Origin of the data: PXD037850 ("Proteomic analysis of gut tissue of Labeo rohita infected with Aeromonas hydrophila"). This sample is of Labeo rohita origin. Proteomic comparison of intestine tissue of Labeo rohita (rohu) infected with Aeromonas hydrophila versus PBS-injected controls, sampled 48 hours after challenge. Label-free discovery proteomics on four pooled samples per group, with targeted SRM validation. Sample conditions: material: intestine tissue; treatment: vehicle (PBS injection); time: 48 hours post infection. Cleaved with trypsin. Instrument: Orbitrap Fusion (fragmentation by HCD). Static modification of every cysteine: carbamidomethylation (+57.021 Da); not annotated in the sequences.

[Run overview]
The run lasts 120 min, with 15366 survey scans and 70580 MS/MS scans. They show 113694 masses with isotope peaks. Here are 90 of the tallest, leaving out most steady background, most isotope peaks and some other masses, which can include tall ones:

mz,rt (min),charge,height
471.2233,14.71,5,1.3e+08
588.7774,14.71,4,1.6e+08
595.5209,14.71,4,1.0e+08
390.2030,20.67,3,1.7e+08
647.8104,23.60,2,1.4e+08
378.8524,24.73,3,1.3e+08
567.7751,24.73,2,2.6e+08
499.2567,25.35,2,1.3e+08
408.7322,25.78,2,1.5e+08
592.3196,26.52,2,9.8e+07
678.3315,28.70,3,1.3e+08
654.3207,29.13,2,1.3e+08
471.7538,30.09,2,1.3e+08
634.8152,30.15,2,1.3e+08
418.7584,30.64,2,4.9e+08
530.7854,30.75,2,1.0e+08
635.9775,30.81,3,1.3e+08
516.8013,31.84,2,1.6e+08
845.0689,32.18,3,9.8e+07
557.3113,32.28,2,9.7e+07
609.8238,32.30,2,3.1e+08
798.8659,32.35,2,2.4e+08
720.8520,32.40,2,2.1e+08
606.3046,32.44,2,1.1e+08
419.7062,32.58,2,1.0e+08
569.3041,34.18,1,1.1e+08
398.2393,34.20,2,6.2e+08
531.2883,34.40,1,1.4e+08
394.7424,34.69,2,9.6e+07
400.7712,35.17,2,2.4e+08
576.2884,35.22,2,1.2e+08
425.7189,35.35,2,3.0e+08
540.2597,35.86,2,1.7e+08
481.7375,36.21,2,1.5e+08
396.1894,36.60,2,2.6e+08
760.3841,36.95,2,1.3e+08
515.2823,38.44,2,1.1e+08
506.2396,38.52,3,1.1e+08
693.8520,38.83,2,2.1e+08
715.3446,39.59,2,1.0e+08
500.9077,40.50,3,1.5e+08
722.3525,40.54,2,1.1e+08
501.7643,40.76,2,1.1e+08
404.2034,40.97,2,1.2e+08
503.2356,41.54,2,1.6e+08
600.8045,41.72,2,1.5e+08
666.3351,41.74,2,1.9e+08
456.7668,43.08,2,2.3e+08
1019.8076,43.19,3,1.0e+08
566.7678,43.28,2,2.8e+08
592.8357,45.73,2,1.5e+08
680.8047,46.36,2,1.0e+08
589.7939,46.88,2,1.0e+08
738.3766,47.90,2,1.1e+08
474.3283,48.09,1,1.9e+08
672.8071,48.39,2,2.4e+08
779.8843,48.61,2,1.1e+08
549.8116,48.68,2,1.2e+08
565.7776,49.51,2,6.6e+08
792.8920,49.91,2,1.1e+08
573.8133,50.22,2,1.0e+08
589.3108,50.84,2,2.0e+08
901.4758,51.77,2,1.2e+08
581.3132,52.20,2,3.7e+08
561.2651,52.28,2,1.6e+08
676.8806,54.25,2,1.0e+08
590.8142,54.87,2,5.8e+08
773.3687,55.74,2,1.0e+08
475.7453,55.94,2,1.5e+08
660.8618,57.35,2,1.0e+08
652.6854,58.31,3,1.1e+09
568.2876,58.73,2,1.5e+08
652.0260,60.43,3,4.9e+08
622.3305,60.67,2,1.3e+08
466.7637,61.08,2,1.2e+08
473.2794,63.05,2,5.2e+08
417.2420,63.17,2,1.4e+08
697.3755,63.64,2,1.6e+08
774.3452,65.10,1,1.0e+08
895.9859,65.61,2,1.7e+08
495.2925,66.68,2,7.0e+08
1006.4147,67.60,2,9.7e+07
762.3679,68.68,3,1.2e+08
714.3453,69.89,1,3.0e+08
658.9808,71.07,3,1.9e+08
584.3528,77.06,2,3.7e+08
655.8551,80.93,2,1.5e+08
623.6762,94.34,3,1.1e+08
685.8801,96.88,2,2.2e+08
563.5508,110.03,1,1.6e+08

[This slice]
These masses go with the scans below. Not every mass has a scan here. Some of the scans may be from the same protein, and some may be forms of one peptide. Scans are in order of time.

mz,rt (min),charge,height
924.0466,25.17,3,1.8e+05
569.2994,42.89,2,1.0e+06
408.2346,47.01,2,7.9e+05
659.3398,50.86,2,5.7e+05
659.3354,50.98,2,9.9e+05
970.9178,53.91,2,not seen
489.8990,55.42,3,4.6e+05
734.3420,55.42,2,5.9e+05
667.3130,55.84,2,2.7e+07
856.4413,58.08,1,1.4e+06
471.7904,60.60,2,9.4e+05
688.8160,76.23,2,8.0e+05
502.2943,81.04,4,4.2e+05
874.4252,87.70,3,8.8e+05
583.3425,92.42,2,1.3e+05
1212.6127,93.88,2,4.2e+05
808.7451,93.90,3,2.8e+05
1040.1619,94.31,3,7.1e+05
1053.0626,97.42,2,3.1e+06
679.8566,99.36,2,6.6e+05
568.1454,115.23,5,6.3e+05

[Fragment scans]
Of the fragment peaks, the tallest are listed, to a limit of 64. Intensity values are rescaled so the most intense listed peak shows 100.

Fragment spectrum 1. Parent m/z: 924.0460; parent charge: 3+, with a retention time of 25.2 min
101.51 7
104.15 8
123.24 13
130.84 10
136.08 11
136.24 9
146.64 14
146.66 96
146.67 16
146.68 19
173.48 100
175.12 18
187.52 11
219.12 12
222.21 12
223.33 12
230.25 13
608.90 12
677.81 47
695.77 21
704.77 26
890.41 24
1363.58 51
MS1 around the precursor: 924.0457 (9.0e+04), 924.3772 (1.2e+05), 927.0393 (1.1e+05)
Best candidate: unidentified

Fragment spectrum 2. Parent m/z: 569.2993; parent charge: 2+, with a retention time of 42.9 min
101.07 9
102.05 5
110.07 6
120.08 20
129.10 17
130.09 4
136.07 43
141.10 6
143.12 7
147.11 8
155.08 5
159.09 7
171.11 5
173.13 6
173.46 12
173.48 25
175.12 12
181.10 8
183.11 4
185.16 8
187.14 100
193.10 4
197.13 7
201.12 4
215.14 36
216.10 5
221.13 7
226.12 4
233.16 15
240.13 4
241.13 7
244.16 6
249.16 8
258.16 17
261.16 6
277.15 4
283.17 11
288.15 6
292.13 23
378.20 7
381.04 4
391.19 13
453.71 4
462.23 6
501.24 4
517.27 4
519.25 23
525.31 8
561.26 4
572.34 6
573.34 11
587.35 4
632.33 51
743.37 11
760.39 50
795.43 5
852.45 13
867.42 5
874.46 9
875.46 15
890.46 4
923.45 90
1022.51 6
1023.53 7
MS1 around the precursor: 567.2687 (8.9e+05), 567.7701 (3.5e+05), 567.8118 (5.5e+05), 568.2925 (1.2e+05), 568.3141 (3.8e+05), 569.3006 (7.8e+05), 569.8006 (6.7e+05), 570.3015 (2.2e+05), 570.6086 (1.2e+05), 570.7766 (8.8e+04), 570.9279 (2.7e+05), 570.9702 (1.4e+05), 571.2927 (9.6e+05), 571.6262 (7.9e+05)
Best candidate: TLYQIQSER
How sure: 99%
Peak assignments:
| m/z | ion |
|---|---|
| 187.14 | a2 |
| 923.45 | y7 |
| 632.33 | y5 |
| 760.39 | y6 |
| 136.07 | imm Y |
| 215.14 | b2 |
| 519.25 | y4 |
| 292.13 | internal YQ |
| 391.19 | y3 |
| 175.12 | y1 |
| 743.37 | y6-NH3 |
| 101.07 | imm Q |
| 249.16 | internal LY-CO |
| 197.13 | b2-H2O |
| 378.20 | b3 |
| 462.23 | y7²⁺ |
| 102.05 | imm E |
| 216.10 | internal QS |
| 501.24 | y4-H2O |
| 277.15 | internal LY |
| 453.71 | y7-NH3²⁺ |

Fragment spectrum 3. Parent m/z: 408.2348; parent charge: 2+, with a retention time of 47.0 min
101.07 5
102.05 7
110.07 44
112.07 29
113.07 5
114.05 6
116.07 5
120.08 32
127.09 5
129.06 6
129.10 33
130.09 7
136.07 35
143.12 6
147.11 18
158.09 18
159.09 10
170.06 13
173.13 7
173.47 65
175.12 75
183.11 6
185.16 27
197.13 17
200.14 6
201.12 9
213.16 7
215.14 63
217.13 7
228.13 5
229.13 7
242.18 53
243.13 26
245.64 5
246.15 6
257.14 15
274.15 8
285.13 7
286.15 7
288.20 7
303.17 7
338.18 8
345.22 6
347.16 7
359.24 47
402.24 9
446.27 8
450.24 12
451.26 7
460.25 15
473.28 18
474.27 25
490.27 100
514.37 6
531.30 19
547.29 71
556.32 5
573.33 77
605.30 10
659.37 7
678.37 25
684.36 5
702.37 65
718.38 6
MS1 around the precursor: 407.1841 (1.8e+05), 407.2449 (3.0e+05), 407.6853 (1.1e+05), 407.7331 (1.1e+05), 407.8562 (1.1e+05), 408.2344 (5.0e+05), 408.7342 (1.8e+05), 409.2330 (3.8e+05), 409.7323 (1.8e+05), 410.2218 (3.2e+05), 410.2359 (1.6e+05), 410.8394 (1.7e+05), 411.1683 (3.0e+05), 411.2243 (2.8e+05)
Best candidate: IEVDLAR
How sure: 99%
Peak assignments:
| m/z | ion |
|---|---|
| 573.33 | y5 |
| 175.12 | y1 |
| 702.37 | y6 |
| 215.14 | a2 |
| 359.24 | y3 |
| 243.13 | b2 |
| 474.27 | y4 |
| 158.09 | y1-NH3 |
| 102.05 | imm E |
| 229.13 | y2-NH3 |
| 246.15 | y2 |
| 684.36 | y6-H2O |

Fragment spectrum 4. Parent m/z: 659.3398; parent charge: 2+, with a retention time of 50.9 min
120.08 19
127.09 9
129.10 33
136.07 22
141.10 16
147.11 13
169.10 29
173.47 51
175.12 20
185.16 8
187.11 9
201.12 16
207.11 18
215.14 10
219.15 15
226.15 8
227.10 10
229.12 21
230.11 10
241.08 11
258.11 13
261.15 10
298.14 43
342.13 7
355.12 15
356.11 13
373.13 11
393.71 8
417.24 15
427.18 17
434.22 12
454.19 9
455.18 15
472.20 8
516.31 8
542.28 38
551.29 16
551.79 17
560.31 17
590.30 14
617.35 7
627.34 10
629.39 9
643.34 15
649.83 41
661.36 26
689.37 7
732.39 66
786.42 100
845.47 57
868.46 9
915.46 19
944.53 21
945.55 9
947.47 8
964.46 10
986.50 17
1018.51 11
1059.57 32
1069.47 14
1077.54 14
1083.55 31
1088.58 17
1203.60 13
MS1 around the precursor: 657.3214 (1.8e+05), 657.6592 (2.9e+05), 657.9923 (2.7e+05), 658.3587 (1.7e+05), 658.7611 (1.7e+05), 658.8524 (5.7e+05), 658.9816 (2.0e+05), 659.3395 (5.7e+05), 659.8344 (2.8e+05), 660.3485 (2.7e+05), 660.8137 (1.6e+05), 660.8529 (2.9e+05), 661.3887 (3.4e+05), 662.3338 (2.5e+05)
Best candidate: AYPAEPVGVVCR
How sure: 90%
Peak assignments:
| m/z | ion |
|---|---|
| 786.42 | y7 |
| 298.14 | internal PAE |
| 542.28 | y10²⁺ |
| 1083.55 | y10 |
| 136.07 | imm Y |
| 175.12 | y1 |
| 915.46 | y8 |
| 207.11 | a2 |
| 986.50 | y9 |
| 590.30 | y5 |
| 434.22 | y3 |
| 393.71 | y7²⁺ |
| 689.37 | y6 |
Further peaks fit a co-eluting peptide: QEDVIATANLSR [z=2] - b2 258.11, b3 373.13, b4 472.20, y5 560.31, y6 661.36, y7 732.39, y8 845.47, y10 1059.57

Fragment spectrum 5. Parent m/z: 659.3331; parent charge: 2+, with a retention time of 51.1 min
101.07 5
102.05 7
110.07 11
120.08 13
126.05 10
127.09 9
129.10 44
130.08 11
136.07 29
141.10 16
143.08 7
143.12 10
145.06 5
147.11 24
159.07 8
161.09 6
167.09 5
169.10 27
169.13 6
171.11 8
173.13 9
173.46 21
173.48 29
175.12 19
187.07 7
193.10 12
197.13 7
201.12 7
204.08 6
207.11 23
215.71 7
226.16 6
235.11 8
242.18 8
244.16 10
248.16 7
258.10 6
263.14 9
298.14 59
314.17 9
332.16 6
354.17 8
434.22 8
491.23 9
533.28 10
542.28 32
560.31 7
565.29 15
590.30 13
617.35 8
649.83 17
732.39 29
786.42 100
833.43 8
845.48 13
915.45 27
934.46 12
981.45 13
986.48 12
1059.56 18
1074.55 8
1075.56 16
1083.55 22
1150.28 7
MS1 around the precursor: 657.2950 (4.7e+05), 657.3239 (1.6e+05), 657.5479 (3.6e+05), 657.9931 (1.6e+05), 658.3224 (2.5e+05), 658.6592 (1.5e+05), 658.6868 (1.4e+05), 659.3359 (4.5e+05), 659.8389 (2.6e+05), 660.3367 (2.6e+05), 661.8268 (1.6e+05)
The same precursor as scan 4 and at about the same time. The peaks in common include that scan's y1, y3, y5, y7, y8, y10 and y10²⁺.
Best candidate: AYPAEPVGVVCR
How sure: 99%
Peak assignments:
| m/z | ion |
|---|---|
| 786.42 | y7 |
| 298.14 | internal PAE |
| 542.28 | y10²⁺ |
| 136.07 | imm Y |
| 915.45 | y8 |
| 207.11 | a2 |
| 1083.55 | y10 |
| 175.12 | y1 |
| 590.30 | y5 |
| 533.28 | y4 |
| 434.22 | y3 |
| 235.11 | b2 |
| 102.05 | imm E |
| 332.16 | b3 |

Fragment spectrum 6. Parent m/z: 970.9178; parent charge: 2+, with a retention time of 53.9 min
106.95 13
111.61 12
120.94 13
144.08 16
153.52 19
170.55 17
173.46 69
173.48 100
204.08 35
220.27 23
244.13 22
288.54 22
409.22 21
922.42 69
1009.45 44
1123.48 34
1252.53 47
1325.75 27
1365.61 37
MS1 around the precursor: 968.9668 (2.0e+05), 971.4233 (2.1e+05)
Best candidate: TAADGCLENSPDTAEFSR
How sure: 90%
Peak assignments:
| m/z | ion |
|---|---|
| 922.42 | y8 |
| 1252.53 | y11 |
| 1009.45 | y9 |
| 1365.61 | y12 |
| 1123.48 | y10 |
| 244.13 | b3 |
| 409.22 | y3 |

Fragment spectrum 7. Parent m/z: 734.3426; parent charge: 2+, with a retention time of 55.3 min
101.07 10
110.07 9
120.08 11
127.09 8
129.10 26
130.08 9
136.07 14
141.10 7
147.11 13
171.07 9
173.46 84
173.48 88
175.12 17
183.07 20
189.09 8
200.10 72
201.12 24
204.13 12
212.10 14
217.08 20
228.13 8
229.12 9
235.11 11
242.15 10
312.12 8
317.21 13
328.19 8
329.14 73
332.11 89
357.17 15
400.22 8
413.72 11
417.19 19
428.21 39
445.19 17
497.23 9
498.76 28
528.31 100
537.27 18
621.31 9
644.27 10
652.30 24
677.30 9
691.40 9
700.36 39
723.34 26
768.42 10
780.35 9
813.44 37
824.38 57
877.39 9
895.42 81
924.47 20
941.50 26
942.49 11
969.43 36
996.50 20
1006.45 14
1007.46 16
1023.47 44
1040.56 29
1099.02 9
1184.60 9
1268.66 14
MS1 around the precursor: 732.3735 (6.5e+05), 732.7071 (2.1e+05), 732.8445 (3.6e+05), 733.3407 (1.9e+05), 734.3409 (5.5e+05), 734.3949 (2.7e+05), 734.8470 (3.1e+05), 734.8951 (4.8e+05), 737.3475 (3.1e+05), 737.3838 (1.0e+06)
Best candidate: TDDLQATADSFQR
How sure: 99%
Peak assignments:
| m/z | ion |
|---|---|
| 332.11 | b3 |
| 895.42 | y8 |
| 824.38 | y7 |
| 1023.47 | y9 |
| 428.21 | internal DLQA |
| 723.34 | y6 |
| 652.30 | y5 |
| 217.08 | b2 |
| 417.19 | a4 |
| 537.27 | y4 |
| 445.19 | b4 |
| 175.12 | y1 |
| 357.17 | internal DLQ |
| 1006.45 | y9-NH3 |
| 120.08 | imm F |
| 101.07 | imm Q |
| 189.09 | a2 |

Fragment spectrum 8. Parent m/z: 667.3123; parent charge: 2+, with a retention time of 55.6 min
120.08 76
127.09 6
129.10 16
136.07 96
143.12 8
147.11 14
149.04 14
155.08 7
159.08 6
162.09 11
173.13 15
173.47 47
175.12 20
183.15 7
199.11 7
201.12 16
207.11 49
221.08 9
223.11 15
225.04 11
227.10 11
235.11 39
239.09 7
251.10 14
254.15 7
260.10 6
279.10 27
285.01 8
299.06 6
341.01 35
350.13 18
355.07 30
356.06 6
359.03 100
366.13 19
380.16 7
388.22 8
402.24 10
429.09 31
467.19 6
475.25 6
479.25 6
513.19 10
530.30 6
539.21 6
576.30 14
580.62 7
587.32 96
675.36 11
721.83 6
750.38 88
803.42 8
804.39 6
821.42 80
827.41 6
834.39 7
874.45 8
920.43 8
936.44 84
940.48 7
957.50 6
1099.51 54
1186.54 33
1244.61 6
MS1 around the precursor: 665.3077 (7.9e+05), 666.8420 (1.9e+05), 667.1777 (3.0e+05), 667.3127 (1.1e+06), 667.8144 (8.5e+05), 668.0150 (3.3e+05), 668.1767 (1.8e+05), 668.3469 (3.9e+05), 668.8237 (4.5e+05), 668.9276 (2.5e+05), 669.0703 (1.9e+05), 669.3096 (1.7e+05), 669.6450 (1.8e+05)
Best candidate: FSYDAYGQNIR
How sure: 99%
Peak assignments:
| m/z | ion |
|---|---|
| 587.32 | y5 |
| 136.07 | imm Y |
| 750.38 | y6 |
| 936.44 | y8 |
| 821.42 | y7 |
| 120.08 | imm F |
| 1099.51 | y9 |
| 207.11 | a2 |
| 235.11 | b2 |
| 1186.54 | y10 |
| 279.10 | internal YD |
| 175.12 | y1 |
| 366.13 | internal SYD |
| 350.13 | internal YDA |
| 223.11 | internal SY-CO |
| 251.10 | internal SY |
| 402.24 | y3 |
| 513.19 | b4 |
| 380.16 | b3-H2O |
| 530.30 | y4 |
| 804.39 | y7-NH3 |

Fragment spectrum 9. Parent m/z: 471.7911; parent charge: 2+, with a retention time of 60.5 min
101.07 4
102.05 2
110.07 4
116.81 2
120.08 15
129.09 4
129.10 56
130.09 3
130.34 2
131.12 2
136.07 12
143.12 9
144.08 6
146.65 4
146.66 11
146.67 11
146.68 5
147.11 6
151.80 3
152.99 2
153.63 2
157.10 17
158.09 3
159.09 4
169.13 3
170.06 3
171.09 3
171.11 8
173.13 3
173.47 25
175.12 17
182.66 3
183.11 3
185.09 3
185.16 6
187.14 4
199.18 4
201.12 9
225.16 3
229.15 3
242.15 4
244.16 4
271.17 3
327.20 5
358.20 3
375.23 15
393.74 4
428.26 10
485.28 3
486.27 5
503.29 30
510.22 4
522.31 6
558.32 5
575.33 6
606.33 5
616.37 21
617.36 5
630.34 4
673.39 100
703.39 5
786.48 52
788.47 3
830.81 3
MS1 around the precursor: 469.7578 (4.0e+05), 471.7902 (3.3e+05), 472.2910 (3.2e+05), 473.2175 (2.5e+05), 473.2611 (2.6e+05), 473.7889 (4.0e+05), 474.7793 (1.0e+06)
Best candidate: GVLGLQSLR
How sure: 99%
Peak assignments:
| m/z | ion |
|---|---|
| 673.39 | y6 |
| 129.10 | a2 |
| 786.48 | y7 |
| 503.29 | y4 |
| 616.37 | y5 |
| 157.10 | b2 |
| 175.12 | y1 |
| 375.23 | y3 |
| 143.12 | internal LG-CO |
| 201.12 | internal SL |
| 171.11 | internal LG |
| 327.20 | b4 |
| 101.07 | imm Q |
| 393.74 | y7²⁺ |
| 242.15 | internal LQ |
| 158.09 | y1-NH3 |
| 485.28 | y4-H2O |
| 358.20 | y3-NH3 |
| 271.17 | y2-NH3 |
| 173.13 | internal SL-CO |
| 183.11 | internal SL-H2O |

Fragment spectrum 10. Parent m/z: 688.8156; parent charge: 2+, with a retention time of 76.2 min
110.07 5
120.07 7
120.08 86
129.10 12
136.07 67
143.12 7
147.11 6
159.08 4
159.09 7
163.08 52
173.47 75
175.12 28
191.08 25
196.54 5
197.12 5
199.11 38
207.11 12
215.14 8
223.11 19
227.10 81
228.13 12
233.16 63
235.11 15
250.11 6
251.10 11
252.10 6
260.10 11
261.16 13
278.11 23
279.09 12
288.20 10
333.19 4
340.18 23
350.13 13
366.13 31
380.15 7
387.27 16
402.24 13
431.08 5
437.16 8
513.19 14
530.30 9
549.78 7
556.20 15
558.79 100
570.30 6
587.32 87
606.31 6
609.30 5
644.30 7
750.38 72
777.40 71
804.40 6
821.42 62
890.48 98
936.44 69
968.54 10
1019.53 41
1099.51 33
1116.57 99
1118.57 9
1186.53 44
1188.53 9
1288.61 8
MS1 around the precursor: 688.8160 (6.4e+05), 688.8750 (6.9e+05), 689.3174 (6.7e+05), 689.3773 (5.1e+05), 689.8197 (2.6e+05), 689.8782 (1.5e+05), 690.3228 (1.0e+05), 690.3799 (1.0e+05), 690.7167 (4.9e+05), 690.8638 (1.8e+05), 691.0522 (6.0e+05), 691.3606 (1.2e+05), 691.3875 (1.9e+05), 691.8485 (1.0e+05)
Relative to scan 8, this peptide measures about 43.01 Da heavier. The peaks in common include that scan's y3, y4, y5, y6, y7, y8, y9 and y10. Moved by the same mass: scan 8's b2 to 278.11, b4 to 556.20.
Best candidate: [Carbamyl]-FSYDAYGQNIR
How sure: 90%
Peak assignments:
| m/z | ion |
|---|---|
| 587.32 | y5 |
| 120.08 | imm F |
| 750.38 | y6 |
| 936.44 | y8 |
| 136.07 | imm Y |
| 821.42 | y7 |
| 163.08 | a1 |
| 1186.53 | y10 |
| 1099.51 | y9 |
| 366.13 | internal SYD |
| 175.12 | y1 |
| 191.08 | b1 |
| 278.11 | b2 |
| 223.11 | internal SY-CO |
| 556.20 | b4 |
| 235.11 | internal AY |
| 513.19 | internal YDAY |
| 350.13 | internal YDA |
| 402.24 | y3 |
| 279.09 | internal YD |
| 228.13 | internal NI |
| 207.11 | internal AY-CO |
| 251.10 | internal SY |
| 260.10 | b2-H2O |
| 288.20 | y2 |
| 530.30 | y4 |
| 250.11 | a2 |

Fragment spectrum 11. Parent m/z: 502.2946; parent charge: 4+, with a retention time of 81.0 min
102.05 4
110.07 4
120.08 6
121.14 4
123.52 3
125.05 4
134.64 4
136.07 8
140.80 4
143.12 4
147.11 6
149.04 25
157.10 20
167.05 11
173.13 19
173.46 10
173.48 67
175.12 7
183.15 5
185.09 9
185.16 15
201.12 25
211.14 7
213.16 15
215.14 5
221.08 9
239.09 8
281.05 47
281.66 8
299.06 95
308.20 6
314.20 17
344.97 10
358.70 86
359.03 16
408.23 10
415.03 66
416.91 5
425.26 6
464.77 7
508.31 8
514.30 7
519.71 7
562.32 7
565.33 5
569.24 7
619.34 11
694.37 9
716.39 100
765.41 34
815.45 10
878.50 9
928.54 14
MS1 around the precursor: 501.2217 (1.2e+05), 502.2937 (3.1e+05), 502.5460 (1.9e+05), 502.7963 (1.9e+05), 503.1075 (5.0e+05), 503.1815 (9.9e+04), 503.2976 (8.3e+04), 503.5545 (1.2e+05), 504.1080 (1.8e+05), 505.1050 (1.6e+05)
Best candidate: SPPLLEGALTVLVPGHHLR
How sure: 99%
Peak assignments:
| m/z | ion |
|---|---|
| 716.39 | y6 |
| 358.70 | y6²⁺ |
| 765.41 | b8 |
| 157.10 | a2 |
| 314.20 | internal LTV |
| 928.54 | y8 |
| 619.34 | y5 |
| 408.23 | y7²⁺ |
| 815.45 | y7 |
| 185.09 | b2 |
| 694.37 | b7 |
| 878.50 | b9 |
| 281.66 | y4²⁺ |
| 508.31 | b5 |
| 464.77 | y8²⁺ |
| 514.30 | y9²⁺ |
| 562.32 | y4 |
| 175.12 | y1 |
| 425.26 | y3 |
| 308.20 | internal PPL |
| 102.05 | imm E |
| 110.07 | imm H |

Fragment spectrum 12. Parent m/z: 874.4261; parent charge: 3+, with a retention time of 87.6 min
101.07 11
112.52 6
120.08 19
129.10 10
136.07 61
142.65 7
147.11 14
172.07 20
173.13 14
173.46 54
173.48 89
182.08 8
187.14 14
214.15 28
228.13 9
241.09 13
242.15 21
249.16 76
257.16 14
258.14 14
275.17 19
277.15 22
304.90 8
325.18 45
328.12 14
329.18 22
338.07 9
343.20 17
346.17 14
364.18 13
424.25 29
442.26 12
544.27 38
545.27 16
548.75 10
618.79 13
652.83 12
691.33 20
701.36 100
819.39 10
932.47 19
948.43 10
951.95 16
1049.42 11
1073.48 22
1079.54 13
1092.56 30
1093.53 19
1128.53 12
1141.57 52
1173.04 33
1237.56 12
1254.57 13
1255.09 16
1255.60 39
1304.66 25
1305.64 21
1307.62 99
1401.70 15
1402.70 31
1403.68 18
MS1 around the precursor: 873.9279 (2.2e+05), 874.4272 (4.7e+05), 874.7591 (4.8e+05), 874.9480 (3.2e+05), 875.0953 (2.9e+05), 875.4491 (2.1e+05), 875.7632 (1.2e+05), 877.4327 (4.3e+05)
Best candidate: IYSLNEGYAAHFYPDVTEYLQK
How sure: 90%
Peak assignments:
| m/z | ion |
|---|---|
| 249.16 | a2 |
| 136.07 | imm Y |
| 1255.60 | y10 |
| 1173.04 | y20²⁺ |
| 1402.70 | y11 |
| 1092.56 | y9 |
| 277.15 | b2 |
| 120.08 | imm F |
| 275.17 | y2 |
| 257.16 | y2-H2O |
| 346.17 | b3-H2O |
| 258.14 | y2-NH3 |
| 147.11 | y1 |
| 364.18 | b3 |
| 1254.57 | y21²⁺ |
| 101.07 | imm Q |
| 129.10 | y1-H2O |

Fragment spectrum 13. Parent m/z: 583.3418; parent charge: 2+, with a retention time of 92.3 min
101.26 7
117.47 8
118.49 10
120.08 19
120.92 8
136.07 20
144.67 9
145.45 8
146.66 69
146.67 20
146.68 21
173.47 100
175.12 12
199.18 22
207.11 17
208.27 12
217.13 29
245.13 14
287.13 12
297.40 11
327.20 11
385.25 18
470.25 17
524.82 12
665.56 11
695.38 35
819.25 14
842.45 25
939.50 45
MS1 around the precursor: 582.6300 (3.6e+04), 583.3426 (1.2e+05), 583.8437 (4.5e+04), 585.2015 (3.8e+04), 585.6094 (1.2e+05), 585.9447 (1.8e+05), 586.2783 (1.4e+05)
Best candidate: ILPFFYPIR
How sure: 99%
Peak assignments:
| m/z | ion |
|---|---|
| 939.50 | y7 |
| 695.38 | y5 |
| 842.45 | y6 |
| 199.18 | a2 |
| 136.07 | imm Y |
| 120.08 | imm F |
| 385.25 | y3 |
| 470.25 | y7²⁺ |
| 175.12 | y1 |

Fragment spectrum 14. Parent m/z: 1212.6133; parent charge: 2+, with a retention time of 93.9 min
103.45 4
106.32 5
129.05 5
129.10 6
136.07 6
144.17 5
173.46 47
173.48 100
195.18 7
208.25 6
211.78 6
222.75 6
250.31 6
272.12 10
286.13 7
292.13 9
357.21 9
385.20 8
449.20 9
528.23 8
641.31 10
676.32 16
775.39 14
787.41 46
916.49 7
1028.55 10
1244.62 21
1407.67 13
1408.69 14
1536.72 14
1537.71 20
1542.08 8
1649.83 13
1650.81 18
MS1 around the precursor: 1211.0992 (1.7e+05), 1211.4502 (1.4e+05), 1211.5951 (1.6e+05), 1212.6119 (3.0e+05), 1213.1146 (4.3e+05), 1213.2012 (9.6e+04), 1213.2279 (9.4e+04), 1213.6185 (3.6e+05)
Best candidate: VDGLYQVIEYSEIQPETAELK
How sure: 90%
Peak assignments:
| m/z | ion |
|---|---|
| 787.41 | y7 |
| 1244.62 | y11 |
| 676.32 | b6 |
| 775.39 | b7 |
| 1536.72 | y13 |
| 1408.69 | y12 M+1 |
| 1407.67 | y12 |
| 1028.55 | y9 |
| 272.12 | b3 |
| 357.21 | a4 |
| 449.20 | internal DGLY |
| 385.20 | b4 |
| 286.13 | internal DGL |
| 129.10 | y1-H2O |
| 136.07 | imm Y |

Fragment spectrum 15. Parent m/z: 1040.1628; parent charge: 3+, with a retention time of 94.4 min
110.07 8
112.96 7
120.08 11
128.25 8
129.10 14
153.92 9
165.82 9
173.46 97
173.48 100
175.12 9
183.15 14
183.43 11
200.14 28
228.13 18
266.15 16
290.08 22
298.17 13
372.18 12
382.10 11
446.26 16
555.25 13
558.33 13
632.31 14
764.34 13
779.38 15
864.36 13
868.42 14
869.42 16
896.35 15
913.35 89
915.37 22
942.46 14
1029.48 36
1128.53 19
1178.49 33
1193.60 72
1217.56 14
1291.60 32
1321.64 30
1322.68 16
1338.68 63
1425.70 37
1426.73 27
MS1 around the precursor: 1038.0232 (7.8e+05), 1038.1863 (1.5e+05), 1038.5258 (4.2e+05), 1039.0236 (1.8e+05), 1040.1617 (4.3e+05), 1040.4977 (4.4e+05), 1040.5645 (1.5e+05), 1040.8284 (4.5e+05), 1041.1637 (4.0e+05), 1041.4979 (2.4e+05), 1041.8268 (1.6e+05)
Best candidate: HSTTQNEDPPAICEISPLVSYFGEGLEK
How sure: 90%
Peak assignments:
| m/z | ion |
|---|---|
| 913.35 | b8 |
| 1338.68 | y12 |
| 1425.70 | y13 |
| 1029.48 | y9 |
| 1178.49 | b11 |
| 1291.60 | b12 |
| 1321.64 | y12-NH3 |
| 1128.53 | y10 |
| 266.15 | internal PPA |
| 446.26 | y4 |
| 779.38 | y7 |
| 896.35 | b8-NH3 |
| 129.10 | y1-H2O |
| 632.31 | y6 |
| 942.46 | y8 |
| 298.17 | internal ISP |
| 555.25 | b5 |
| 120.08 | imm F |
| 110.07 | imm H |

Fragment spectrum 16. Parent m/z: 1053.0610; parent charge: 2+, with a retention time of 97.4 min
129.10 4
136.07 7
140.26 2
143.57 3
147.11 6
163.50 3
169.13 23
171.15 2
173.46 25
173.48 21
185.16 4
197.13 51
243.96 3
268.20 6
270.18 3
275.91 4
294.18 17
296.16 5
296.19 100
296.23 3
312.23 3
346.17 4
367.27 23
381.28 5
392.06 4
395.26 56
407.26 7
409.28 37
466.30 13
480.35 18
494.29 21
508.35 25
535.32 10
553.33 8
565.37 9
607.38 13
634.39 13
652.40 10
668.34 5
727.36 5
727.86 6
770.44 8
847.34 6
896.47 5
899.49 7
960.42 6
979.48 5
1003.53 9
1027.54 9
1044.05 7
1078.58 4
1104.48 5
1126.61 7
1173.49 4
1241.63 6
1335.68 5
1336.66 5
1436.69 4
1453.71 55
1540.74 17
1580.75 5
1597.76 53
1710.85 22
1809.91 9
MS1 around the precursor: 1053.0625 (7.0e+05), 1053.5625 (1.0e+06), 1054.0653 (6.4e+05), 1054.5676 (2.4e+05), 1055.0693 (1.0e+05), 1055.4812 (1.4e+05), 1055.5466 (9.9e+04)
Best candidate: VPVVLGSPDDVQEYISIFK
How sure: 99%
Peak assignments:
| m/z | ion |
|---|---|
| 296.19 | b3 |
| 395.26 | b4 |
| 1453.71 | y12 |
| 1597.76 | y14 |
| 197.13 | b2 |
| 409.28 | internal PVVL |
| 508.35 | b5 |
| 367.27 | a4 |
| 169.13 | a2 |
| 1710.85 | y15 |
| 494.29 | y4 |
| 480.35 | a5 |
| 294.18 | y2 |
| 1540.74 | y13 |
| 634.39 | b7-H2O |
| 607.38 | y5 |
| 466.30 | internal PVVLG |
| 652.40 | b7 |
| 565.37 | b6 |
| 1809.91 | y16 |
| 1003.53 | y18²⁺ |
| 1027.54 | y8 |
| 770.44 | y6 |
| 553.33 | internal PVVLGS |
| 899.49 | y7 |
| 1044.05 | precursor-H2O²⁺ |
| 136.07 | imm Y |
| 407.26 | y3 |
| 1126.61 | y9 |
| 1241.63 | y10 |
| 268.20 | a3 |
| 727.86 | y12²⁺ M+1 |
| 147.11 | y1 |
| 1335.68 | b13 |
| 727.36 | y12²⁺ |
| 1580.75 | y14-NH3 |
| 1078.58 | b11 |
| 1436.69 | y12-NH3 |
| 129.10 | y1-H2O |
| 312.23 | internal VVL |
| 270.18 | internal VLG |

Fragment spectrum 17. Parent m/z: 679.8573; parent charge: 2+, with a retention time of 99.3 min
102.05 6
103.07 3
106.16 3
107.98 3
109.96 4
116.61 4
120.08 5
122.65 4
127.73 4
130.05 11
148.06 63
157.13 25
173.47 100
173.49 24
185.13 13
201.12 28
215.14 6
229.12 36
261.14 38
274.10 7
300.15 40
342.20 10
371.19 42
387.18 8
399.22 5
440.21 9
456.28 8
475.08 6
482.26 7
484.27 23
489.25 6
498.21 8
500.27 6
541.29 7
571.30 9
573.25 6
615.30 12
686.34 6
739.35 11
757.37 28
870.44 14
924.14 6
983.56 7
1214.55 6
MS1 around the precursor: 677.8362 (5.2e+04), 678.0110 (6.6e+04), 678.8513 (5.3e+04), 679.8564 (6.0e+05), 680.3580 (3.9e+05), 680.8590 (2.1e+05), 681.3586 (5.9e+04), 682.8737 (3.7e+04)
Best candidate: AIDALSEGILDLE
How sure: 99%
Peak assignments:
| m/z | ion |
|---|---|
| 148.06 | y1 |
| 371.19 | b4 |
| 300.15 | b3 |
| 261.14 | y2 |
| 229.12 | internal ID |
| 201.12 | internal LS |
| 757.37 | b8 |
| 157.13 | a2 |
| 484.27 | b5 |
| 870.44 | b9 |
| 185.13 | b2 |
| 130.05 | y1-H2O |
| 739.35 | b8-H2O |
| 342.20 | internal ILD |
| 571.30 | b6 |
| 456.28 | a5 |
| 387.18 | internal DALS |
| 274.10 | internal SEG |
| 489.25 | y4 |
| 102.05 | imm E |
| 399.22 | internal GILD |

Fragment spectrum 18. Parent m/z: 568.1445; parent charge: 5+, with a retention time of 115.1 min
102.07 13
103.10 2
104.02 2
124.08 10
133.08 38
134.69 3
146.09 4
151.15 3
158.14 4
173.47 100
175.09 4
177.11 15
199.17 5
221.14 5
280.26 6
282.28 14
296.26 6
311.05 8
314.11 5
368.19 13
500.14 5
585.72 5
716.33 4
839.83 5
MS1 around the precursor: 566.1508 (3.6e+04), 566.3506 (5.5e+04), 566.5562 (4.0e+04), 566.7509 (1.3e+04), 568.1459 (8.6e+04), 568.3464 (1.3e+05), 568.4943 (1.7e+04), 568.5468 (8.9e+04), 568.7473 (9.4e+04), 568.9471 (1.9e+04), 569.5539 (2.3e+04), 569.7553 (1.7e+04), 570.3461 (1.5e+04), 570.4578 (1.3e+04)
Best candidate: no peptide assigned

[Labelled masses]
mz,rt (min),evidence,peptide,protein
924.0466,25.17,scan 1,not assigned,-
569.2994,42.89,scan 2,TLYQIQSER,UDP-N-acetylhexosamine pyrophosphorylase 1 (A0A498LPN6)
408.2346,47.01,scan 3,IEVDLAR,V-type proton ATPase subunit S1-like protein (A0A498N3Z0)
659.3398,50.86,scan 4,AYPAEPVGVVCR,UDP-N-acetylhexosamine pyrophosphorylase 1 (A0A498LPN6)
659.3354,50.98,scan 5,AYPAEPVGVVCR,UDP-N-acetylhexosamine pyrophosphorylase 1 (A0A498LPN6)
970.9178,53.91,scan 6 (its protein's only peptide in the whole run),TAADGCLENSPDTAEFSR,Neuroendocrine protein 7B2 (A0ABQ8LQU6) (rests on one peptide)
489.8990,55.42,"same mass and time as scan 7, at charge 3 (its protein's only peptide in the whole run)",TDDLQATADSFQR,Vesicle-associated membrane 8-like protein (A0A498LTL8) (rests on one peptide)
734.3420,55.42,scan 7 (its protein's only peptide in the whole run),TDDLQATADSFQR,Vesicle-associated membrane 8-like protein (A0A498LTL8) (rests on one peptide)
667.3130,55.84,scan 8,FSYDAYGQNIR,Ependymin-like protein (A0A498LKT6)
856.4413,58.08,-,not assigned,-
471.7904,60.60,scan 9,GVLGLQSLR,V-type proton ATPase subunit S1-like protein (A0A498N3Z0)
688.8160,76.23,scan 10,[Carbamyl]-FSYDAYGQNIR,Ependymin-like protein (A0A498LKT6)
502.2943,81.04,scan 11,SPPLLEGALTVLVPGHHLR,Ependymin-like protein (A0A498LKT6)
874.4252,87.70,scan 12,IYSLNEGYAAHFYPDVTEYLQK,fructose-bisphosphatase (A0A498N7A4)
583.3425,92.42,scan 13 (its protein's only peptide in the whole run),ILPFFYPIR,DNA repair protein SWI5 homolog (A0A498LJM8) (rests on one peptide)
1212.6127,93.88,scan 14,VDGLYQVIEYSEIQPETAELK,UDP-N-acetylhexosamine pyrophosphorylase 1 (A0A498LPN6)
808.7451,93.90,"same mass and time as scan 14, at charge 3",VDGLYQVIEYSEIQPETAELK,UDP-N-acetylhexosamine pyrophosphorylase 1 (A0A498LPN6)
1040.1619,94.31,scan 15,HSTTQNEDPPAICEISPLVSYFGEGLEK,UDP-N-acetylhexosamine pyrophosphorylase 1 (A0A498LPN6)
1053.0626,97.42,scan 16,VPVVLGSPDDVQEYISIFK,a variant or close relative of fructose-bisphosphatase (A0A498N7A4)
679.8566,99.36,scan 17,AIDALSEGILDLE,fructose-bisphosphatase (A0A498N7A4)
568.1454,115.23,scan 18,not assigned,-

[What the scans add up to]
- Scans 2, 4, 5, 14 and 15: 4 peptides of UDP-N-acetylhexosamine pyrophosphorylase 1 (ROHU_030728, A0A498LPN6). These scans cover residues 137-145, 286-318 and 454-481 of its 506 residues.
- Scans 3 and 9: 2 peptides of V-type proton ATPase subunit S1-like protein (ROHU_020366, A0A498N3Z0). These scans cover residues 255-261 and 289-297 of its 447 residues.
- Scans 8, 10 and 11: 2 peptides of Ependymin-like protein (ROHU_012029, A0A498LKT6). These scans cover residues 27-45 and 50-60 of its 216 residues.
- Scans 12, 16 and 17: 3 peptides of fructose-bisphosphatase (ROHU_005286, A0A498N7A4) or of its close relatives.